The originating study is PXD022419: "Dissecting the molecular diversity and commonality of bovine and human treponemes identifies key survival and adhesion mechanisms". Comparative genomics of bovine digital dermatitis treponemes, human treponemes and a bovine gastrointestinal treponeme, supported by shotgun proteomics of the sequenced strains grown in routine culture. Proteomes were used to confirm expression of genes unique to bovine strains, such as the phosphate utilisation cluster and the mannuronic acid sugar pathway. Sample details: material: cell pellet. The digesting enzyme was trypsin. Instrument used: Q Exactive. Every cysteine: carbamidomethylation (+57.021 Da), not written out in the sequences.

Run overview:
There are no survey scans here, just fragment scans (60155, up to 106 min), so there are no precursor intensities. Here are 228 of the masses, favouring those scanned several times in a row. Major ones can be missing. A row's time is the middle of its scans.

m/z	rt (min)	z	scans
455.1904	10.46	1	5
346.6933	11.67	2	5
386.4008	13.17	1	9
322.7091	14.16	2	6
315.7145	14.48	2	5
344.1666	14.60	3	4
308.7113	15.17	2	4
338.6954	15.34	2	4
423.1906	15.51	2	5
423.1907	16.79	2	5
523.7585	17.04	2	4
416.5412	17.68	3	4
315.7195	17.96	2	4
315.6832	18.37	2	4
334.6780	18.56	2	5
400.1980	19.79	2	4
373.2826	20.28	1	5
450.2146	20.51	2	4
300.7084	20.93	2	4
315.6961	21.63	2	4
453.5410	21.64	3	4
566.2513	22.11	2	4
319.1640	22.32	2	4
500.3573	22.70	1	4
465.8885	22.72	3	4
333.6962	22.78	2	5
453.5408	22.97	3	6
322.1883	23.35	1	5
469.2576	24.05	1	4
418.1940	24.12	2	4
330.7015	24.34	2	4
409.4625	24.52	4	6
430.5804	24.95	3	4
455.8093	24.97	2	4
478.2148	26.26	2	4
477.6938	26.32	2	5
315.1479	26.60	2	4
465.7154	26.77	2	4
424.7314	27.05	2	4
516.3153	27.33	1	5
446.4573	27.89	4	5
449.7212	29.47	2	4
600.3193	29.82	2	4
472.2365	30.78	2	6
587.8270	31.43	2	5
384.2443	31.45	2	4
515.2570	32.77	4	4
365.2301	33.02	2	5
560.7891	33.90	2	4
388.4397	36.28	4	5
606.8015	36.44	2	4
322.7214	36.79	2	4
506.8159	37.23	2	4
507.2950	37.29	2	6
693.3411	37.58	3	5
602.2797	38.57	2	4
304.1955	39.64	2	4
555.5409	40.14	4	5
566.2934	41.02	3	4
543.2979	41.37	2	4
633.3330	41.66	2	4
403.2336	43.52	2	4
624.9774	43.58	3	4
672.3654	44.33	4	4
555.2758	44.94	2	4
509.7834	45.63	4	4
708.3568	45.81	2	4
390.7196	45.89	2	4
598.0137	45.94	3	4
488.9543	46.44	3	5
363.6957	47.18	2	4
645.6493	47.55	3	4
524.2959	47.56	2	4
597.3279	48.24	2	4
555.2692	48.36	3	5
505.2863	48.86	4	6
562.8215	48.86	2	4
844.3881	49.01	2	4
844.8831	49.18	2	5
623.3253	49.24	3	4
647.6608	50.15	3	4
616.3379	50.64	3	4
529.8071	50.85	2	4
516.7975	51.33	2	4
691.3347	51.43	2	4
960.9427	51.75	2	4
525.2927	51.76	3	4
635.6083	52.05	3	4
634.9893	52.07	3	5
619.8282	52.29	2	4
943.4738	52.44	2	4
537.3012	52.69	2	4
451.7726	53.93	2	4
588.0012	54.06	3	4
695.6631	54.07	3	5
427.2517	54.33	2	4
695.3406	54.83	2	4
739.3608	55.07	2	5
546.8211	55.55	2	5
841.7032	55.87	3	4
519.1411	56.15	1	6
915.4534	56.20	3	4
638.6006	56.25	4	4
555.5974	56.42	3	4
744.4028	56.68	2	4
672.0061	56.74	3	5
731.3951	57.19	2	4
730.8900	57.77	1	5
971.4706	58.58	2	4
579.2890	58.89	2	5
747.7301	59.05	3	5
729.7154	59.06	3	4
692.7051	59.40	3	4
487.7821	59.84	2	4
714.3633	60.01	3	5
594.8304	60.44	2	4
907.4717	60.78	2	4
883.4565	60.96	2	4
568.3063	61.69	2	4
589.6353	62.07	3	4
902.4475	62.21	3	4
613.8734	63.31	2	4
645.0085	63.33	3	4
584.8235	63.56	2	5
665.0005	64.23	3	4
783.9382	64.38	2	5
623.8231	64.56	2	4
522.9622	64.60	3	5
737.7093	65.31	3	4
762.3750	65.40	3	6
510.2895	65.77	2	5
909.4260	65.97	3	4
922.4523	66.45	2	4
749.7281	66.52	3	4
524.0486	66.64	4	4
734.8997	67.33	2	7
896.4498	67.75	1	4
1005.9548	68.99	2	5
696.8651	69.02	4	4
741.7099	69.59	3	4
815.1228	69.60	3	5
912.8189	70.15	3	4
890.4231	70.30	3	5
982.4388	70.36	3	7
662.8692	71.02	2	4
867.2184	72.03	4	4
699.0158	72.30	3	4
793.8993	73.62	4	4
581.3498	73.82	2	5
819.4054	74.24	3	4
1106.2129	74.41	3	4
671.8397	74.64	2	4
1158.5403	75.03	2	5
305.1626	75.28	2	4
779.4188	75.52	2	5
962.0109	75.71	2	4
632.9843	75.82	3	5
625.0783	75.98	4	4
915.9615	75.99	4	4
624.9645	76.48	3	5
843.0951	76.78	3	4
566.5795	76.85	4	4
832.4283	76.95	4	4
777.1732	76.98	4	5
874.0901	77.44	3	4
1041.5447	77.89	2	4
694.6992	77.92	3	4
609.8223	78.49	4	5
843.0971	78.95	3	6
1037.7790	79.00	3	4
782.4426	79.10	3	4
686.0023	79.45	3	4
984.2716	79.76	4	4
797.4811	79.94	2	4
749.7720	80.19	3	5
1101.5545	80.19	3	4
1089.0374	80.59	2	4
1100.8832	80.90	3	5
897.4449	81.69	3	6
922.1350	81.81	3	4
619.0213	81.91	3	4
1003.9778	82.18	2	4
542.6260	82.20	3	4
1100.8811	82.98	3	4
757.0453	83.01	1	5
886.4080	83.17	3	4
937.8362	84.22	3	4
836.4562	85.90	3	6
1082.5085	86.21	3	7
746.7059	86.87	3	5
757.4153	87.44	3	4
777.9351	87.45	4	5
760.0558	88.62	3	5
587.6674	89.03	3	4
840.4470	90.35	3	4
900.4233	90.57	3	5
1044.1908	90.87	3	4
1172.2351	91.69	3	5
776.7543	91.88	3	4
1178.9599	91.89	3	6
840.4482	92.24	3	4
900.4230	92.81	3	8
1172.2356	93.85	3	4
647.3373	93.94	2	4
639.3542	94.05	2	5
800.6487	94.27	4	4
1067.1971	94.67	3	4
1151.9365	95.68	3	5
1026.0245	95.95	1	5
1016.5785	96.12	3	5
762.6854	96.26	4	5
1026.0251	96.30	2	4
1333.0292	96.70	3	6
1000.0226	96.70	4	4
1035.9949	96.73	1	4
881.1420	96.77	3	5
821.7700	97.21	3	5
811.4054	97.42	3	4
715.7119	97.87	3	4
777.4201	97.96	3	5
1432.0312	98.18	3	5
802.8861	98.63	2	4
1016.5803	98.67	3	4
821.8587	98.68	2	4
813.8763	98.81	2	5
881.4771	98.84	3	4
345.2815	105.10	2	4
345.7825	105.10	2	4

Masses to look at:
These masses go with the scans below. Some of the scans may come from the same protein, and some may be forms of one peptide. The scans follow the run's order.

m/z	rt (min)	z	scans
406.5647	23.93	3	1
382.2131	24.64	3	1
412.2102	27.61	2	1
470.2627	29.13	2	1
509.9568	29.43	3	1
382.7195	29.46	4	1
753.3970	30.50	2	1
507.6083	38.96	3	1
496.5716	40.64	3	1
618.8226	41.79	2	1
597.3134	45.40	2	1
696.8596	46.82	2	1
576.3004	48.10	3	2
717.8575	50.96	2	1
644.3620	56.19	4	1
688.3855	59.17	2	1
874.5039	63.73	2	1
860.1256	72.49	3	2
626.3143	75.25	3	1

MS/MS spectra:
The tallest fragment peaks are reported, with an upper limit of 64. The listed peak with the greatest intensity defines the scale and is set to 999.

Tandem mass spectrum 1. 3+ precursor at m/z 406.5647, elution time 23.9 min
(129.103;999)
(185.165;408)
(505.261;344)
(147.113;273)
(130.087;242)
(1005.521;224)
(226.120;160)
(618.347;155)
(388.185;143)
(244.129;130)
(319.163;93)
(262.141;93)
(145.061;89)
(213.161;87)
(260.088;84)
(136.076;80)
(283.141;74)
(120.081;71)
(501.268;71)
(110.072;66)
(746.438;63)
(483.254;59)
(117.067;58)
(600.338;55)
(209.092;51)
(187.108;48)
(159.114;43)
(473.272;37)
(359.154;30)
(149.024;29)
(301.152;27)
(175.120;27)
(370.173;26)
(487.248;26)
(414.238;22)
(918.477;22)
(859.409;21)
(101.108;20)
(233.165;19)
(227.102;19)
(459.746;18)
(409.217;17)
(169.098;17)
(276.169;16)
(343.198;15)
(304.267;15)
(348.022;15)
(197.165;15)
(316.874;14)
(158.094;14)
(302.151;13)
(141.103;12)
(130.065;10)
Fragment assignments: 147.113 y1 +K; 262.141 y2 +D; 319.163 y3 +G; 505.261 y5 +VS; 618.347 y6 +I; 746.438 y7 +K; 918.477 y9 +GD; 459.746 y9²⁺; 1005.521 y10 +S; 213.161 b2 +IV; 600.338 b6; 129.103 y1-H2O; 130.087 y1-NH3; 244.129 y2-H2O; 301.152 y3-H2O; 388.185 y4-H2O; 487.248 y5-H2O; 185.165 a2; 117.067 internal SG-CO; 145.061 internal SG; 159.114 internal VS-CO; 169.098 internal VS-H2O; 187.108 internal VS; 260.088 internal SGD; 359.154 internal VSGD; 414.238 internal GDKI; 101.108 Imm-K
Assignment: IVSGDKIVSGDK
Posterior probability: 50%
Could also be: LVSGDKIVSGDK (prob. 50%)
Protein: Soluble ligand binding domain-containing protein (TPHV1_60118, A0A0B7H1M5, Treponema phagedenis)

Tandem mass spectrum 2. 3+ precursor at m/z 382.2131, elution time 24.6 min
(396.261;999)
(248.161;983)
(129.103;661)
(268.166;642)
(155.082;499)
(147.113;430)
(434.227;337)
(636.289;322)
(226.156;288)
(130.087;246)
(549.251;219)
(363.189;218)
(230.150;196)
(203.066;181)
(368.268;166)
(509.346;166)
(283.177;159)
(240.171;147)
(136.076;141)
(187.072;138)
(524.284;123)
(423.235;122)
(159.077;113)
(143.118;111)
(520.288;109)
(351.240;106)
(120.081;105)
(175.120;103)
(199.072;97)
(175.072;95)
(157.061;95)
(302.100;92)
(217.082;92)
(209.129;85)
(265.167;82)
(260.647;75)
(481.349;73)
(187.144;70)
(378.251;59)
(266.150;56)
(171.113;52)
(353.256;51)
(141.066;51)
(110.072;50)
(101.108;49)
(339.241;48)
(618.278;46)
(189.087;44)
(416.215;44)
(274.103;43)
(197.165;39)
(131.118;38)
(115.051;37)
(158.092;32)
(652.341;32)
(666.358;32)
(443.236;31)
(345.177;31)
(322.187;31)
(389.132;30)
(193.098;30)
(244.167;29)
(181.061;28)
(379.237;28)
Fragment assignments: 147.113 y1 +K; 248.161 y2 +T; 363.189 y3 +D; 434.227 y4 +A; 549.251 y5 +D; 636.289 y6 +S; 226.156 b2 +KP; 283.177 b3 +G; 396.261 b4 +I; 509.346 b5 +L; 129.103 y1-H2O; 130.087 y1-NH3; 230.150 y2-H2O; 345.177 y3-H2O; 416.215 y4-H2O; 618.278 y6-H2O; 209.129 b2-NH3; 265.167 b3-H2O; 266.150 b3-NH3; 378.251 b4-H2O; 379.237 b4-NH3; 101.108 a1; 368.268 a4; 481.349 a5; 143.118 internal GI-CO; 155.082 internal PG; 159.077 internal DA-CO; 171.113 internal GI; 175.072 internal SD-CO; 187.072 internal DA; 189.087 internal DT-CO; 199.072 internal DT-H2O; 203.066 internal SD; 217.082 internal DT; 268.166 internal PGI; 274.103 internal SDA; 302.100 internal DAD; 389.132 internal SDAD
Assignment: KPGILSDADTK
Posterior probability: 99%
Protein: Large ribosomal subunit protein bL35 (rpmI, A0A0B7H2W3, Treponema phagedenis)

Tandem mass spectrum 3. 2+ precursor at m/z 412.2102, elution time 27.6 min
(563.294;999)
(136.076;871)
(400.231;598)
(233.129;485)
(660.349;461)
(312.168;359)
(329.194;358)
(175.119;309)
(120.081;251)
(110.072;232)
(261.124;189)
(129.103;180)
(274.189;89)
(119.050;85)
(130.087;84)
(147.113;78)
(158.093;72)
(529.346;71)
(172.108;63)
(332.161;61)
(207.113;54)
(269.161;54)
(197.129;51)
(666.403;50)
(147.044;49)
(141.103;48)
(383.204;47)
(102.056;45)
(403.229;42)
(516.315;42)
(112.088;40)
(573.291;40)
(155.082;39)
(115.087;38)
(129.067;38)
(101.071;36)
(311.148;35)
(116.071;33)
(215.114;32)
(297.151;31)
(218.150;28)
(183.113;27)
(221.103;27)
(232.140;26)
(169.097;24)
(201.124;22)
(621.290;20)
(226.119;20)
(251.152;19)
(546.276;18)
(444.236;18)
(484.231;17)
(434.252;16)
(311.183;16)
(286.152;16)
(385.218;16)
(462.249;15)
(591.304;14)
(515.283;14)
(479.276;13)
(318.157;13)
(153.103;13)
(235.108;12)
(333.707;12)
Fragment assignments: 175.119 y1 +R; 232.140 y2 +G; 329.194 y3 +P; 400.231 y4 +A; 563.294 y5 +Y; 660.349 y6 +P; 261.124 b2 +YP; 158.093 y1-NH3; 215.114 y2-NH3; 311.183 y3-H2O; 312.168 y3-NH3; 383.204 y4-NH3; 233.129 a2; 141.103 internal AP-CO; 155.082 internal PG; 169.097 internal AP; 207.113 internal YA-CO; 226.119 internal APG; 235.108 internal YA; 332.161 internal PYA; 112.088 Imm-R-NH3; 136.076 Imm-Y
Assignment: YPYAPGR
Posterior probability: 99%
Protein: Soluble ligand binding domain-containing protein (TPHV1_60118, A0A0B7H1M5, Treponema phagedenis)

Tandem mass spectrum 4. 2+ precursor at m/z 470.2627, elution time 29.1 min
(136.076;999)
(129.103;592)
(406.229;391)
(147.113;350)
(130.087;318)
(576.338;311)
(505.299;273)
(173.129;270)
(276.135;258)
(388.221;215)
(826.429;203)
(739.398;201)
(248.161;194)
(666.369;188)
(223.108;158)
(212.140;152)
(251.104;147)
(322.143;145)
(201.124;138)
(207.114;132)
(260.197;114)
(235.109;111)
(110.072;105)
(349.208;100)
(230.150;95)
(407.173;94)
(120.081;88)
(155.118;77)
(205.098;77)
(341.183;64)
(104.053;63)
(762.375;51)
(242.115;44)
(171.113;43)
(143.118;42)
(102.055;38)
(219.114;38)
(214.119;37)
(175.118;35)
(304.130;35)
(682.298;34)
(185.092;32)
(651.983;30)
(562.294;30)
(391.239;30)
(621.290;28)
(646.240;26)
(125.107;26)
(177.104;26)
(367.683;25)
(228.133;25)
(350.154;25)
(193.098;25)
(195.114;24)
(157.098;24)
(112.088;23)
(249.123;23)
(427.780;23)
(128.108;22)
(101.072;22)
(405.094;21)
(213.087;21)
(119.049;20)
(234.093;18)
Fragment assignments: 147.113 y1 +K; 248.161 y2 +T; 349.208 y3 +T; 406.229 y4 +G; 505.299 y5 +V; 576.338 y6 +A; 739.398 y7 +Y; 826.429 y8 +S; 201.124 b2 +LS; 129.103 y1-H2O; 130.087 y1-NH3; 230.150 y2-H2O; 388.221 y4-H2O; 173.129 a2; 143.118 internal AV-CO; 157.098 internal VG; 171.113 internal AV; 207.114 internal YA-CO; 223.108 internal SY-CO; 228.133 internal AVG; 235.109 internal YA; 251.104 internal SY; 304.130 internal SYA-H2O; 322.143 internal SYA; 136.076 Imm-Y
Assignment: LSYAVGTTK
Posterior probability: 99%
Protein: Soluble ligand binding domain-containing protein (TPHV1_60118, A0A0B7H1M5, Treponema phagedenis)

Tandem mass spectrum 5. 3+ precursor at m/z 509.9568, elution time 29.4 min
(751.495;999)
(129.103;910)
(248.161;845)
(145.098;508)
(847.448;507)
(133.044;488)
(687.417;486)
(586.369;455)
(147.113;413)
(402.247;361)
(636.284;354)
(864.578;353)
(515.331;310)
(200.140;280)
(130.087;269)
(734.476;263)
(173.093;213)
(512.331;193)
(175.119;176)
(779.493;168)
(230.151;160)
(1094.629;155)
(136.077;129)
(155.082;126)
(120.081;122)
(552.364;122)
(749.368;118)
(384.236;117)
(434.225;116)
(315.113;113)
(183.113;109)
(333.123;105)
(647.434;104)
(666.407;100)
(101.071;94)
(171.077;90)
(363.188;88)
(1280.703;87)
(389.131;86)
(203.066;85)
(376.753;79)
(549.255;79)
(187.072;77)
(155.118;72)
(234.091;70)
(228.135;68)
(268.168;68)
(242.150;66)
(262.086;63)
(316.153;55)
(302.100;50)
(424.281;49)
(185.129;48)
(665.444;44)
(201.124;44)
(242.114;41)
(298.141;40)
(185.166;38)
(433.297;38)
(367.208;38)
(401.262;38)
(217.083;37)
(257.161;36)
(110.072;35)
Against scan 2, this peptide measures about 383.23 Da heavier. Recurring here: scan 2's y1, y2, y3, y4, y5 and y6. Shifted by that mass: scan 2's b3 to 666.407 (b6 here), b4 to 779.493 (b7 here).
Fragment assignments: 147.113 y1 +K; 248.161 y2 +T; 363.188 y3 +D; 434.225 y4 +A; 549.255 y5 +D; 636.284 y6 +S; 749.368 y7 +L; 228.135 b2 +NL; 384.236 b3 +R; 512.331 b4 +K; 666.407 b6 +PG; 779.493 b7 +I; 1094.629 b10 +LSD; 1280.703 b12 +AD; 129.103 y1-H2O; 130.087 y1-NH3; 230.151 y2-H2O; 173.093 y3-H2O²⁺; 367.208 b3-NH3; 200.140 a2; 751.495 a7; 268.168 internal PGI; 298.141 internal LSD-H2O; 302.100 internal DAD; 316.153 internal LSD; 389.131 internal SDAD
Assignment: NLRKPGILSDADTK
Posterior probability: 99%
Protein: Large ribosomal subunit protein bL35 (rpmI, A0A0B7H2W3, Treponema phagedenis)
Further peaks fit a co-eluting peptide: TACTALGAVR, charge 2, m/z 510.27; its peaks: 175.119 y1; 333.123 b3; 402.247 y4; 515.331 y5; 586.369 y6; 687.417 y7; 847.448 y8

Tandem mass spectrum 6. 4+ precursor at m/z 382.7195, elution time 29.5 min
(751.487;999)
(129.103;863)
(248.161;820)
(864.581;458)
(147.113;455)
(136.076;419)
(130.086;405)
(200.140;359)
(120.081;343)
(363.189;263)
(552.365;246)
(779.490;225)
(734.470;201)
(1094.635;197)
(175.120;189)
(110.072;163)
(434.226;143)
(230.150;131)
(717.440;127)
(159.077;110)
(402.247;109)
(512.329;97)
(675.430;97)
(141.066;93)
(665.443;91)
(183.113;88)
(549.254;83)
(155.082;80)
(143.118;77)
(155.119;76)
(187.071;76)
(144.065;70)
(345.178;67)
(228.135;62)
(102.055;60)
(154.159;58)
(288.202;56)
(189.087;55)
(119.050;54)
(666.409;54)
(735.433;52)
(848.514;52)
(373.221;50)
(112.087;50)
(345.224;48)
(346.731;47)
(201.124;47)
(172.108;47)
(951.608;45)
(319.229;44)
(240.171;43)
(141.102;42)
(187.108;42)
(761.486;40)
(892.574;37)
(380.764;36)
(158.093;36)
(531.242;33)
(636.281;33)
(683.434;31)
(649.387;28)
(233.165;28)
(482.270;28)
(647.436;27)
The same neutral mass as scan 5, at another charge and at about the same time. The peaks in common include scan 5's b7, b10, y1, y2, y3, y4, y5 and y6.
Fragment assignments: 147.113 y1 +K; 248.161 y2 +T; 363.189 y3 +D; 434.226 y4 +A; 549.254 y5 +D; 636.281 y6 +S; 228.135 b2 +NL; 512.329 b4 +RK; 666.409 b6 +PG; 779.490 b7 +I; 892.574 b8 +L; 1094.635 b10 +SD; 129.103 y1-H2O; 130.086 y1-NH3; 230.150 y2-H2O; 345.178 y3-H2O; 531.242 y5-H2O; 761.486 b7-H2O; 200.140 a2; 864.581 a8; 112.087 Imm-R-NH3
Assignment: NLRKPGILSDADTK
Posterior probability: 99%
Protein: Large ribosomal subunit protein bL35 (rpmI, A0A0B7H2W3, Treponema phagedenis)

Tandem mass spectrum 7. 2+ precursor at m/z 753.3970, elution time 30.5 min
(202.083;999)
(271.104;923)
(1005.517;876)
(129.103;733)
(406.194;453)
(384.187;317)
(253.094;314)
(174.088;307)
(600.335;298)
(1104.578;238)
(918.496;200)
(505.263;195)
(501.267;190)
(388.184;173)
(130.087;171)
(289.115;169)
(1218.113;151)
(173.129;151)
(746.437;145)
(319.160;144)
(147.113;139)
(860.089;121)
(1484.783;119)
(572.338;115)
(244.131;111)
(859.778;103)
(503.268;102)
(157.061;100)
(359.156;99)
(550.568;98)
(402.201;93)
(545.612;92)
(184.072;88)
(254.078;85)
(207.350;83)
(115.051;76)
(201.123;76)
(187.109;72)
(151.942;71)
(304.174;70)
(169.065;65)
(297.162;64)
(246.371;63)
Fragment assignments: 147.113 y1 +K; 319.160 y3 +GD; 406.194 y4 +S; 505.263 y5 +V; 746.437 y7 +KI; 918.496 y9 +GD; 1005.517 y10 +S; 503.268 y10²⁺; 1104.578 y11 +V; 202.083 b2 +NS; 289.115 b3 +S; 402.201 b4 +L; 501.267 b5 +V; 129.103 y1-H2O; 130.087 y1-NH3; 244.131 y2-H2O; 388.184 y4-H2O; 600.335 y6-H2O; 184.072 b2-H2O; 271.104 b3-H2O; 384.187 b4-H2O; 174.088 a2; 173.129 internal SL-CO; 187.109 internal VS; 201.123 internal SL; 359.156 internal VSGD
Assignment: NSSLVSGDKIVSGDK
Posterior probability: 99%
Protein: Soluble ligand binding domain-containing protein (TPHV1_60118, A0A0B7H1M5, Treponema phagedenis)

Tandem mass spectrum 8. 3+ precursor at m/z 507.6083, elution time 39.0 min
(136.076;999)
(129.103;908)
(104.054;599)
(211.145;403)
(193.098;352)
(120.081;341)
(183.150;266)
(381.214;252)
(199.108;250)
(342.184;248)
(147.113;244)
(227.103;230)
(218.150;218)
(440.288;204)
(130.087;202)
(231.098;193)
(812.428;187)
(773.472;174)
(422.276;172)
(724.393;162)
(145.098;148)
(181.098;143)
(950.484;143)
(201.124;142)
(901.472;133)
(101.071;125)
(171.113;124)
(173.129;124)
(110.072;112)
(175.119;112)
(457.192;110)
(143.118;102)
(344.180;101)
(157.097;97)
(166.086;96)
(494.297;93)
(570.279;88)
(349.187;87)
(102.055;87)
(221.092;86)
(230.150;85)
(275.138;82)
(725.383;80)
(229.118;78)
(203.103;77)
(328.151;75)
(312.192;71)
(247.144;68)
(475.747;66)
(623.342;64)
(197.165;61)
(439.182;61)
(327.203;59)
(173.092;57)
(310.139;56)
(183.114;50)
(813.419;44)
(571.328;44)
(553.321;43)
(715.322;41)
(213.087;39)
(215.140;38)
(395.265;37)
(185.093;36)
Fragment assignments: 147.113 y1 +K; 218.150 y2 +A; 381.214 y3 +Y; 494.297 y4 +I; 623.342 y5 +E; 724.393 y6 +T; 950.484 y8 +PE; 475.747 y8²⁺; 230.150 b2 +KT; 327.203 b3 +P; 440.288 b4 +I; 571.328 b5 +M; 129.103 y1-H2O; 130.087 y1-NH3; 201.124 y2-NH3; 422.276 b4-H2O; 553.321 b5-H2O; 310.139 internal PET-H2O; 312.192 internal TPI; 328.151 internal PET; 342.184 internal PIM; 344.180 internal TEI; 457.192 internal PETE; 570.279 internal PETEI; 102.055 Imm-E; 104.054 Imm-M; 136.076 Imm-Y
Assignment: KTPIMPETEIYAK
Posterior probability: 99%
Protein: Soluble ligand binding domain-containing protein (TPHV1_60118, A0A0B7H1M5, Treponema phagedenis)

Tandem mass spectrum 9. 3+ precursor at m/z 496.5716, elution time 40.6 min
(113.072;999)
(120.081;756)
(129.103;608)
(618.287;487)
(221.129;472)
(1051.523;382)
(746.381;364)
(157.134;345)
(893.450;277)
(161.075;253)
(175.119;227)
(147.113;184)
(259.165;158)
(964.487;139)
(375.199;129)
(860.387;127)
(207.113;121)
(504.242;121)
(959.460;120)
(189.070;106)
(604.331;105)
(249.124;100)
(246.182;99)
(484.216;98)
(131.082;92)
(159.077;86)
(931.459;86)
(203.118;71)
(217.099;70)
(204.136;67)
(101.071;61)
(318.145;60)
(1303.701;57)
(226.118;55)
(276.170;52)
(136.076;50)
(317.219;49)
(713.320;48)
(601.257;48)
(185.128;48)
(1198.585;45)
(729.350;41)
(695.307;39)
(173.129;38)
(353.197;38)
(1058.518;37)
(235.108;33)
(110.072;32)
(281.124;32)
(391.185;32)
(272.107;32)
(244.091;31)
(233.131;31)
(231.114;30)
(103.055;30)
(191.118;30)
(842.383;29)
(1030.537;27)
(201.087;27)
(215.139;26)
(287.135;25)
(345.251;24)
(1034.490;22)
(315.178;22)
Fragment assignments: 175.119 y1 +R; 375.199 y3 +AE; 504.242 y4 +E; 618.287 y5 +N; 746.381 y6 +K; 893.450 y7 +F; 964.487 y8 +A; 1051.523 y9 +S; 1198.585 y10 +F; 189.070 b2 +GM; 287.135 y2-NH3; 601.257 y5-NH3; 729.350 y6-NH3; 1034.490 y9-NH3; 272.107 b3-H2O; 161.075 a2; 131.082 internal SA-CO; 159.077 internal SA; 201.087 internal EA; 207.113 internal FS-CO; 217.099 internal FS-H2O; 221.129 internal TF-CO; 231.114 internal TF-H2O; 235.108 internal FS; 244.091 internal NE; 249.124 internal TF; 276.170 internal FK; 120.081 Imm-F
Assignment: GMTFSAFKNEAER
Posterior probability: 99%
Protein: Soluble ligand binding domain-containing protein (TPHV1_60118, A0A0B7H1M5, Treponema phagedenis)

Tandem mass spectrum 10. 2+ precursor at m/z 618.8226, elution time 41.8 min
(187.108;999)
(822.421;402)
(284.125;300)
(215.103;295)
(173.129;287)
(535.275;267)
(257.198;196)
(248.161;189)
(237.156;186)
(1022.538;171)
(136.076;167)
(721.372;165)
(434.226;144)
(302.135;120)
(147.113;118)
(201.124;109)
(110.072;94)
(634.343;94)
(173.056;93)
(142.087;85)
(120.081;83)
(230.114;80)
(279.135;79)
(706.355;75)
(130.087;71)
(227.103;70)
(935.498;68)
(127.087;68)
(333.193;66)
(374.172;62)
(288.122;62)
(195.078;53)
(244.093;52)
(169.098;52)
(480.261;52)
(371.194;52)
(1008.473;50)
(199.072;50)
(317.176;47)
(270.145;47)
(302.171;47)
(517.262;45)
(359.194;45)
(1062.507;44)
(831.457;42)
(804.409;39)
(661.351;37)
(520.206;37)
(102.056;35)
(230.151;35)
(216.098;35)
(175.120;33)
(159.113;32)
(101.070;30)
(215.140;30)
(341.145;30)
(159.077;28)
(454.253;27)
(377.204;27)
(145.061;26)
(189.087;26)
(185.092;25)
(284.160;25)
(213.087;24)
Fragment assignments: 147.113 y1 +K; 248.161 y2 +T; 377.204 y3 +E; 434.226 y4 +G; 535.275 y5 +T; 634.343 y6 +V; 721.372 y7 +S; 822.421 y8 +T; 935.498 y9 +I; 1022.538 y10 +S; 215.103 b2 +DV; 302.135 b3 +S; 130.087 y1-NH3; 230.151 y2-H2O; 359.194 y3-H2O; 517.262 y5-H2O; 804.409 y8-H2O; 284.125 b3-H2O; 187.108 a2; 159.077 internal TG; 173.129 internal SI-CO; 189.087 internal TS; 201.124 internal SI; 215.140 internal IT; 284.160 internal SIT-H2O; 302.171 internal SIT; 102.056 Imm-E
Assignment: DVSITSVTGETK
Posterior probability: 99%
Protein: Soluble ligand binding domain-containing protein (TPHV1_60118, A0A0B7H1M5, Treponema phagedenis)

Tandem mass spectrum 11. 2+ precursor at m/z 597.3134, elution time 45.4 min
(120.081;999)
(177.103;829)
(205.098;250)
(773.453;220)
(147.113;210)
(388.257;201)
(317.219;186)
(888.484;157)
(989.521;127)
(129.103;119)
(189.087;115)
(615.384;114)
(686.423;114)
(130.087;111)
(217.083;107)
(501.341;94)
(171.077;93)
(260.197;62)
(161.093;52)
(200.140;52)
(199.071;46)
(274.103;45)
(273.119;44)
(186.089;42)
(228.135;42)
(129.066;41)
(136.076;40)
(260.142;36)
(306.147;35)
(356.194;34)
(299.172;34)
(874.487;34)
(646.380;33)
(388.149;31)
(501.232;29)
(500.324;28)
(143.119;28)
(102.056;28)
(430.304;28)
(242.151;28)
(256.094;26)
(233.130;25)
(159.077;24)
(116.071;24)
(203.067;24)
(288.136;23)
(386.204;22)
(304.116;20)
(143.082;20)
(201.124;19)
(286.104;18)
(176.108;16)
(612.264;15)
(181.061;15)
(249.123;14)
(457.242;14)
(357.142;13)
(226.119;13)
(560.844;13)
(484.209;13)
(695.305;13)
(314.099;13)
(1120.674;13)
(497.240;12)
Fragment assignments: 147.113 y1 +K; 260.197 y2 +I; 317.219 y3 +G; 388.257 y4 +A; 501.341 y5 +L; 615.384 y6 +N; 686.423 y7 +A; 773.453 y8 +S; 888.484 y9 +D; 989.521 y10 +T; 205.098 b2 +GF; 306.147 b3 +T; 129.103 y1-H2O; 130.087 y1-NH3; 288.136 b3-H2O; 177.103 a2; 129.066 internal AG; 159.077 internal SA; 186.089 internal AN; 189.087 internal TD-CO; 199.071 internal TD-H2O; 200.140 internal NL-CO; 203.067 internal DS; 217.083 internal TD; 228.135 internal NL; 242.151 internal LAG; 249.123 internal FT; 256.094 internal DSA-H2O; 273.119 internal SAN; 274.103 internal DSA; 286.104 internal TDS-H2O; 299.172 internal ANL; 304.116 internal TDS; 356.194 internal NLAG; 386.204 internal SANL; 388.149 internal DSAN; 120.081 Imm-F
Assignment: GFTDSANLAGIK
Posterior probability: 99%
Protein: Soluble ligand binding domain-containing protein (TPHV1_60118, A0A0B7H1M5, Treponema phagedenis)

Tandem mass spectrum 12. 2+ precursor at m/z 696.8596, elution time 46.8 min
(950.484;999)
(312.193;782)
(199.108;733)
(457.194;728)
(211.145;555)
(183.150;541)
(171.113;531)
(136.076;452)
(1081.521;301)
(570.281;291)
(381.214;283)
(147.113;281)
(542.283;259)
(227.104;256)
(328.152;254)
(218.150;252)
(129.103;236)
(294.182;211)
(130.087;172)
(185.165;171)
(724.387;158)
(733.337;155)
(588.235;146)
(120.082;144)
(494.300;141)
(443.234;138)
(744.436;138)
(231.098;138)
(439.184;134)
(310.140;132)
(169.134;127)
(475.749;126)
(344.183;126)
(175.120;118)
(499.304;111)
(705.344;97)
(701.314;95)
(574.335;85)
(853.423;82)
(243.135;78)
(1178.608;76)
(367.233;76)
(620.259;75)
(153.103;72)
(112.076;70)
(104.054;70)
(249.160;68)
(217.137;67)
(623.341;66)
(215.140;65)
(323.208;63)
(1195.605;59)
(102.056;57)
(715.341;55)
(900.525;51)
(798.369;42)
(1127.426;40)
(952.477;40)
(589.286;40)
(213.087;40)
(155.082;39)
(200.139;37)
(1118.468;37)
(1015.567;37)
Against scan 8, this peptide measures about 128.10 Da lighter. The peaks in common include that scan's y1, y2, y3, y4, y5, y6, y8 and y8²⁺. Shifted by that mass: scan 8's b3 to 199.108 (b2 here), b4 to 312.193 (b3 here), b5 to 443.234 (b4 here).
Fragment assignments: 147.113 y1 +K; 218.150 y2 +A; 381.214 y3 +Y; 494.300 y4 +I; 623.341 y5 +E; 724.387 y6 +T; 853.423 y7 +E; 950.484 y8 +P; 475.749 y8²⁺; 1081.521 y9 +M; 199.108 b2 +TP; 312.193 b3 +I; 443.234 b4 +M; 129.103 y1-H2O; 130.087 y1-NH3; 200.139 y2-H2O; 294.182 b3-H2O; 171.113 a2; 183.150 internal PI-CO; 211.145 internal PI; 213.087 internal ET-H2O; 215.140 internal EI-CO; 227.104 internal PE; 231.098 internal ET; 243.135 internal EI; 310.140 internal PET-H2O; 328.152 internal PET; 344.183 internal TEI; 457.194 internal PETE; 570.281 internal PETEI; 733.337 internal PETEIY; 102.056 Imm-E; 104.054 Imm-M; 136.076 Imm-Y
Assignment: TPIMPETEIYAK
Posterior probability: 99%
Protein: Soluble ligand binding domain-containing protein (TPHV1_60118, A0A0B7H1M5, Treponema phagedenis)

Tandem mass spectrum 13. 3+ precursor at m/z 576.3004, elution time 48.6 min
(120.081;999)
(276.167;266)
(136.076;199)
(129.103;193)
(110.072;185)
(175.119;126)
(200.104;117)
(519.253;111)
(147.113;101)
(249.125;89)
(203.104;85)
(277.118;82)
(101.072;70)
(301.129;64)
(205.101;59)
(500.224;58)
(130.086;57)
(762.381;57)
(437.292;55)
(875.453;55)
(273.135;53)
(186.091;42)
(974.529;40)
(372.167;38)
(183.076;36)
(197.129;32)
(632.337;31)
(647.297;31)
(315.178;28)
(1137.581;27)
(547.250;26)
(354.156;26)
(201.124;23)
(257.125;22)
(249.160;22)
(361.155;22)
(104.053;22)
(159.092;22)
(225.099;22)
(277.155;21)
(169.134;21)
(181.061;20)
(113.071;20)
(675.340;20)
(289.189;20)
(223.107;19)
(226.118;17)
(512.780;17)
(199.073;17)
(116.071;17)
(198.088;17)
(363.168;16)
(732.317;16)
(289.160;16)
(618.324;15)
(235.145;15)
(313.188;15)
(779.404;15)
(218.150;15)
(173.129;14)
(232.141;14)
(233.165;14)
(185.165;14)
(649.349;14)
Fragment assignments: 175.119 y1 +R; 232.141 y2 +G; 289.160 y3 +G; 547.250 y5 +EE; 675.340 y6 +K; 762.381 y7 +S; 875.453 y8 +L; 974.529 y9 +V; 1137.581 y10 +Y; 277.118 b2 +FE; 249.125 a2; 173.129 internal LS-CO; 200.104 internal AQ; 201.124 internal LS; 249.160 internal IY-CO; 277.155 internal IY; 313.188 internal AQI; 101.072 Imm-Q; 120.081 Imm-F; 136.076 Imm-Y
Assignment: FEAQIYVLSKEEGGR isolated at M+1
Posterior probability: 90%
Protein: Elongation factor Tu (tufA, A0A0B7GXP9, Treponema phagedenis)
Further peaks fit a co-eluting peptide: HYAQFESSFLGADTR, charge 3, m/z 576.94; its peaks: 276.167 y2; 301.129 b2; 372.167 b3; 500.224 b4; 519.253 y5; 632.337 y6; 647.297 b5; 779.404 y7

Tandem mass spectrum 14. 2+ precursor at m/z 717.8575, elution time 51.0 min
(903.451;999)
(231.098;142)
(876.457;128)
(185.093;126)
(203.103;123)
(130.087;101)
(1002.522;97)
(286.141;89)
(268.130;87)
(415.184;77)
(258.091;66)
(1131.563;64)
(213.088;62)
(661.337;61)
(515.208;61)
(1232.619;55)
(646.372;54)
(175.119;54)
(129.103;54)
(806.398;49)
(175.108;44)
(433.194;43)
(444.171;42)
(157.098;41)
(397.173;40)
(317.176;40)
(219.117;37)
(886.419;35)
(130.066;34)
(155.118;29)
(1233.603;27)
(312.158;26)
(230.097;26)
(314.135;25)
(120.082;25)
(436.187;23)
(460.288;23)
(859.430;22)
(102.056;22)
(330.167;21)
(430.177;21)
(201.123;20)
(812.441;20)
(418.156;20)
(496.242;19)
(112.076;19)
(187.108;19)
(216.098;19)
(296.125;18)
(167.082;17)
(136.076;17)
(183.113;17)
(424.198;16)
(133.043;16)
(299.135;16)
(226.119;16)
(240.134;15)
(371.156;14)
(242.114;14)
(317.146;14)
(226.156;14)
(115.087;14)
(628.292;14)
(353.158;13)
Fragment assignments: 175.119 y1 +R; 460.288 y4 +ALT; 646.372 y5 +W; 806.398 y6 +C; 903.451 y7 +P; 1002.522 y8 +V; 1131.563 y9 +E; 1232.619 y10 +T; 203.103 b2 +TT; 433.194 b4 +TE; 886.419 y7-NH3; 185.093 b2-H2O; 286.141 b3-H2O; 415.184 b4-H2O; 175.108 a2; 213.088 internal TE-H2O; 230.097 internal PC-CO; 231.098 internal TE; 258.091 internal PC; 312.158 internal TEV-H2O; 330.167 internal TEV; 418.156 internal CWA; 444.171 internal PCW; 515.208 internal PCWA; 628.292 internal PCWAL; 102.056 Imm-E; 133.043 Imm-C(cam)
Assignment: TTTEVPCWALTR
Posterior probability: 99%
Protein: Soluble ligand binding domain-containing protein (TPHV1_60118, A0A0B7H1M5, Treponema phagedenis)

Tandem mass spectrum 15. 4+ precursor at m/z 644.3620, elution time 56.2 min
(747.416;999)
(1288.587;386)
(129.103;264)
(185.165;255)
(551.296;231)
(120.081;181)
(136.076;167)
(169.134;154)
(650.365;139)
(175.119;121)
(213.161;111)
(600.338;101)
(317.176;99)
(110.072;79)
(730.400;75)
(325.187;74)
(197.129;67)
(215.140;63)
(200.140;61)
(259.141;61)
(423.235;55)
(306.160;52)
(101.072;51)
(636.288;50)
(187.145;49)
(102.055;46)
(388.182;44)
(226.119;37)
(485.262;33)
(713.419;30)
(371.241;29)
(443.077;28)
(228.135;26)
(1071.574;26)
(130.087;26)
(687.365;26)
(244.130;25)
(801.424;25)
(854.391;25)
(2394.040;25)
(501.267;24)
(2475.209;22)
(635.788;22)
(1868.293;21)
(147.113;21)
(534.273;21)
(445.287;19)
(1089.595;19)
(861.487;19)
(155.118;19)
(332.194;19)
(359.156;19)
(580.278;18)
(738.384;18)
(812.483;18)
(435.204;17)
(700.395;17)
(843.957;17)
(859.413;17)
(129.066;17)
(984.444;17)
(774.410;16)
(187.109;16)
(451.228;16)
Fragment assignments: 175.119 y1 +R; 423.235 y3 +FT; 551.296 y4 +Q; 650.365 y5 +V; 747.416 y6 +P; 213.161 b2 +IV; 600.338 b6; 713.419 b7 +I; 812.483 b8 +V; 1071.574 b11 +SGD; 700.395 b14²⁺ +KIS; 801.424 b16²⁺ +DS; 259.141 y2-NH3; 534.273 y4-NH3; 317.176 y5-NH3²⁺; 185.165 a2; 169.134 internal PV-CO; 187.109 internal VS; 197.129 internal PV; 200.140 internal VQ-CO; 228.135 internal VQ; 244.130 internal DK; 325.187 internal PVQ; 359.156 internal VSGD; 388.182 internal SGDK; 101.072 Imm-Q; 120.081 Imm-F
Assignment: IVSGDKIVSGDKISDSIIPVQFTR
Posterior probability: 99%
Protein: Soluble ligand binding domain-containing protein (TPHV1_60118, A0A0B7H1M5, Treponema phagedenis)

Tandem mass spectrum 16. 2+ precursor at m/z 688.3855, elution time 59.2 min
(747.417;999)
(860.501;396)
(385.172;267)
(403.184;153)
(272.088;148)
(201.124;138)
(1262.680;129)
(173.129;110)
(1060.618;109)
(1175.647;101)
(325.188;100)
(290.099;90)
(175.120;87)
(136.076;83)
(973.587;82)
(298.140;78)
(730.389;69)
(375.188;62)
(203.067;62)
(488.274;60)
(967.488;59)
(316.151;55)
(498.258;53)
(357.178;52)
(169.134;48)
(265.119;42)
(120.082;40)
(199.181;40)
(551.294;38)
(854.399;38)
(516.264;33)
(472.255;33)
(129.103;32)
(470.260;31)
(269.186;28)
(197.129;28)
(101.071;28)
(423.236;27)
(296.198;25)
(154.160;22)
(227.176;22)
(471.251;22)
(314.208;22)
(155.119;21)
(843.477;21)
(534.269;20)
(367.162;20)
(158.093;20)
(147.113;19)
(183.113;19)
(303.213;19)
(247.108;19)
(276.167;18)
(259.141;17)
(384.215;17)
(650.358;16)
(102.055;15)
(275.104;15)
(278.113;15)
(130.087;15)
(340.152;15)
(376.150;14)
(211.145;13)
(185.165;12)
Against scan 15, this peptide measures about 1198.66 Da lighter. Shared peaks include that scan's y1, y3, y4, y5 and y6.
Fragment assignments: 175.120 y1 +R; 276.167 y2 +T; 423.236 y3 +F; 551.294 y4 +Q; 650.358 y5 +V; 747.417 y6 +P; 860.501 y7 +I; 973.587 y8 +I; 1060.618 y9 +S; 1175.647 y10 +D; 1262.680 y11 +S; 201.124 b2 +IS; 316.151 b3 +D; 403.184 b4 +S; 516.264 b5 +I; 158.093 y1-NH3; 259.141 y2-NH3; 534.269 y4-NH3; 730.389 y6-NH3; 843.477 y7-NH3; 183.113 b2-H2O; 298.140 b3-H2O; 385.172 b4-H2O; 498.258 b5-H2O; 173.129 a2; 375.188 a4; 488.274 a5; 169.134 internal PV-CO; 197.129 internal PV; 199.181 internal II-CO; 203.067 internal SD; 211.145 internal IP; 227.176 internal II; 272.088 internal SDS-H2O; 290.099 internal SDS; 296.198 internal SII-H2O; 314.208 internal SII; 325.188 internal PVQ; 472.255 internal PVQF; 101.071 Imm-Q; 120.082 Imm-F
Assignment: ISDSIIPVQFTR
Posterior probability: 99%
Protein: Soluble ligand binding domain-containing protein (TPHV1_60118, A0A0B7H1M5, Treponema phagedenis)

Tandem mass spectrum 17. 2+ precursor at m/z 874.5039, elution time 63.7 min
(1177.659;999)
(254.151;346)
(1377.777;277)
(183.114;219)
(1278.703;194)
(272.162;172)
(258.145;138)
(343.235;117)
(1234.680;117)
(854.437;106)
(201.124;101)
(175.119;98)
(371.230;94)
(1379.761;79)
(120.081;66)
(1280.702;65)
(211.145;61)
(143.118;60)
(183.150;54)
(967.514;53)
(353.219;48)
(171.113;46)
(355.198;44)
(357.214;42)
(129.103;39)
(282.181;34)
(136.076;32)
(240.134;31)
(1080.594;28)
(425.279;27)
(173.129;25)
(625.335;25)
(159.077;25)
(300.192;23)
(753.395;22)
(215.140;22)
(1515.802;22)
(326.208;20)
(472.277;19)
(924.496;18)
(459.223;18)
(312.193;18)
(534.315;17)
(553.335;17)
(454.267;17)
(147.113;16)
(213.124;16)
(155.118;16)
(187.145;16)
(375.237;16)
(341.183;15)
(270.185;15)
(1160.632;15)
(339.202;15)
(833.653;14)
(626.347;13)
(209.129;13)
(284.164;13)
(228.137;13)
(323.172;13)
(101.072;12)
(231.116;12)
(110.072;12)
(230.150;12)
Fragment assignments: 175.119 y1 +R; 375.237 y3 +SI; 625.335 y5 +YS; 753.395 y6 +Q; 854.437 y7 +T; 967.514 y8 +L; 1080.594 y9 +L; 1177.659 y10 +P; 1278.703 y11 +T; 1377.777 y12 +V; 201.124 b2 +LS; 272.162 b3 +A; 371.230 b4 +V; 1160.632 y10-NH3; 183.114 b2-H2O; 254.151 b3-H2O; 353.219 b4-H2O; 553.335 b6-H2O; 173.129 a2; 343.235 a4; 143.118 internal AV-CO; 159.077 internal SA; 171.113 internal AV; 183.150 internal PL-CO; 187.145 internal LT-CO; 211.145 internal PL; 215.140 internal LT; 240.134 internal SAV-H2O; 258.145 internal SAV; 282.181 internal VVT-H2O; 300.192 internal VVT; 312.193 internal TPL; 357.214 internal SAVV; 425.279 internal TPLL; 101.072 Imm-Q; 136.076 Imm-Y
Assignment: LSAVVTPLLTQYSSIR
Posterior probability: 99%
Protein: Soluble ligand binding domain-containing protein (TPHV1_60118, A0A0B7H1M5, Treponema phagedenis)

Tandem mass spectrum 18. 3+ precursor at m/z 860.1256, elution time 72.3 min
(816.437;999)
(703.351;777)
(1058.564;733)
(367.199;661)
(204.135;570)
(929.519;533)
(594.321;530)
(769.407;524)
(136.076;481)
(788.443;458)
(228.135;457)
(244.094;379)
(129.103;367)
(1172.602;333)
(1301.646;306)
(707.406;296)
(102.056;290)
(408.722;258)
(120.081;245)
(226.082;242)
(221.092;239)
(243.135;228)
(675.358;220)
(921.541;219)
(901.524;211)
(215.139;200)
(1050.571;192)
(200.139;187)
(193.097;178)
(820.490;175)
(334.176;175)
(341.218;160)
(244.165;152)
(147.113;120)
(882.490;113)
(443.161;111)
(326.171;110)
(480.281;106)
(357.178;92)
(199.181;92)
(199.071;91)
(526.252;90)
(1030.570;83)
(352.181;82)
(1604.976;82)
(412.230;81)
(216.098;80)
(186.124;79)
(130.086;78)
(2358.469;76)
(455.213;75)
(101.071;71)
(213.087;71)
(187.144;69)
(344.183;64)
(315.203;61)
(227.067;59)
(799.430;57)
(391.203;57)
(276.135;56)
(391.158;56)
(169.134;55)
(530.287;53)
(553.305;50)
Fragment assignments: 147.113 y1 +K; 204.135 y2 +G; 367.199 y3 +Y; 480.281 y4 +L; 594.321 y5 +N; 707.406 y6 +I; 820.490 y7 +L; 921.541 y8 +T; 1050.571 y9 +E; 412.230 b4; 703.351 b6 +YQ; 352.181 b6²⁺; 816.437 b7 +L; 408.722 b7²⁺; 929.519 b8 +L; 1058.564 b9 +E; 1172.602 b10 +N; 1301.646 b11 +E; 129.103 y1-H2O; 130.086 y1-NH3; 186.124 y2-H2O; 675.358 a6; 788.443 a7; 901.524 a8; 1030.570 a9; 187.144 internal TL-CO; 193.097 internal YG-CO; 200.139 internal NL-CO; 215.139 internal TL; 216.098 internal EN-CO; 221.092 internal YG; 226.082 internal EN-H2O; 228.135 internal NL; 243.135 internal LE; 244.094 internal EN; 326.171 internal LET-H2O; 334.176 internal LYG; 341.218 internal LIN; 344.183 internal LET; 357.178 internal LEN; 101.071 Imm-Q; 102.056 Imm-E; 136.076 Imm-Y
Assignment: RPGTYQLLENENLETLINLYGK
Posterior probability: 99%
Protein: Soluble ligand binding domain-containing protein (TPHV1_60118, A0A0B7H1M5, Treponema phagedenis)

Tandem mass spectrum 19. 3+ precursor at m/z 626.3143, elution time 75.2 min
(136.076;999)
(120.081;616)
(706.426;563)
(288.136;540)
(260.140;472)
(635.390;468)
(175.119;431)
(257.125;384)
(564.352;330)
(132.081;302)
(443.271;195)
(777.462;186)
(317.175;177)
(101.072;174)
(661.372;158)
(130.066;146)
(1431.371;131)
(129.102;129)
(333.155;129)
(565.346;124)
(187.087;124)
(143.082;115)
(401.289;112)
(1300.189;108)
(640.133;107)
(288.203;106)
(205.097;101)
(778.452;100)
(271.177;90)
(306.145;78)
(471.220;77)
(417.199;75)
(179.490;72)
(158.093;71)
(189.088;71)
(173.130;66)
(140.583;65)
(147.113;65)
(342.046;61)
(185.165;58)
Fragment assignments: 175.119 y1 +R; 288.203 y2 +L; 401.289 y3 +L; 564.352 y4 +Y; 635.390 y5 +A; 706.426 y6 +A; 777.462 y7 +A; 288.136 b2 +TW; 158.093 y1-NH3; 271.177 y2-NH3; 417.199 b3-H2O; 260.140 a2; 143.082 internal AA; 205.097 internal FG; 306.145 internal AAY; 333.155 internal FGQ; 101.072 Imm-Q; 120.081 Imm-F; 136.076 Imm-Y
Assignment: TWFGQYTDTAAAYLLR
Posterior probability: 99%
Protein: Soluble ligand binding domain-containing protein (TPHV1_60118, A0A0B7H1M5, Treponema phagedenis)

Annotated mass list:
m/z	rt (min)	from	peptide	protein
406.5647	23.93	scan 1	IVSGDKIVSGDK (I or L uncertain)	Soluble ligand binding domain-containing protein (A0A0B7H1M5)
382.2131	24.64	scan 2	KPGILSDADTK	rpmI
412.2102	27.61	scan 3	YPYAPGR	Soluble ligand binding domain-containing protein (A0A0B7H1M5)
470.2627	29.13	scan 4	LSYAVGTTK	Soluble ligand binding domain-containing protein (A0A0B7H1M5)
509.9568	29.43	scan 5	NLRKPGILSDADTK	rpmI
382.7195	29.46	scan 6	NLRKPGILSDADTK	rpmI
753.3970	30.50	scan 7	NSSLVSGDKIVSGDK	Soluble ligand binding domain-containing protein (A0A0B7H1M5)
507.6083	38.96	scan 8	KTPIMPETEIYAK	Soluble ligand binding domain-containing protein (A0A0B7H1M5)
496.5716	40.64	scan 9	GMTFSAFKNEAER	Soluble ligand binding domain-containing protein (A0A0B7H1M5)
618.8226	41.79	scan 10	DVSITSVTGETK	Soluble ligand binding domain-containing protein (A0A0B7H1M5)
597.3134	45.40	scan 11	GFTDSANLAGIK	Soluble ligand binding domain-containing protein (A0A0B7H1M5)
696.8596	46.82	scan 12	TPIMPETEIYAK	Soluble ligand binding domain-containing protein (A0A0B7H1M5)
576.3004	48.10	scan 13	FEAQIYVLSKEEGGR isolated at M+1	tufA
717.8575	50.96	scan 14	TTTEVPCWALTR	Soluble ligand binding domain-containing protein (A0A0B7H1M5)
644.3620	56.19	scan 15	IVSGDKIVSGDKISDSIIPVQFTR	Soluble ligand binding domain-containing protein (A0A0B7H1M5)
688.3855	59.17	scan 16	ISDSIIPVQFTR	Soluble ligand binding domain-containing protein (A0A0B7H1M5)
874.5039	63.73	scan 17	LSAVVTPLLTQYSSIR	Soluble ligand binding domain-containing protein (A0A0B7H1M5)
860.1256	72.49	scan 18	RPGTYQLLENENLETLINLYGK	Soluble ligand binding domain-containing protein (A0A0B7H1M5)
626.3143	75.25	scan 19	TWFGQYTDTAAAYLLR	Soluble ligand binding domain-containing protein (A0A0B7H1M5)

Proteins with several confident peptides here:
- Scans 1, 3, 4, 7, 8, 9, 10, 11, 12, 14, 15, 16, 17, 18 and 19: 15 peptides of Soluble ligand binding domain-containing protein (TPHV1_60118, A0A0B7H1M5, Treponema phagedenis). These scans cover residues 48-56, 81-93, 124-163, 205-238, 294-332, 345-360, 411-417 and 452-464 of its 499 residues.
- Scans 2, 5 and 6: 2 peptides of Large ribosomal subunit protein bL35 (rpmI, A0A0B7H2W3, Treponema phagedenis). These scans cover residues 43-56 of its 66 residues.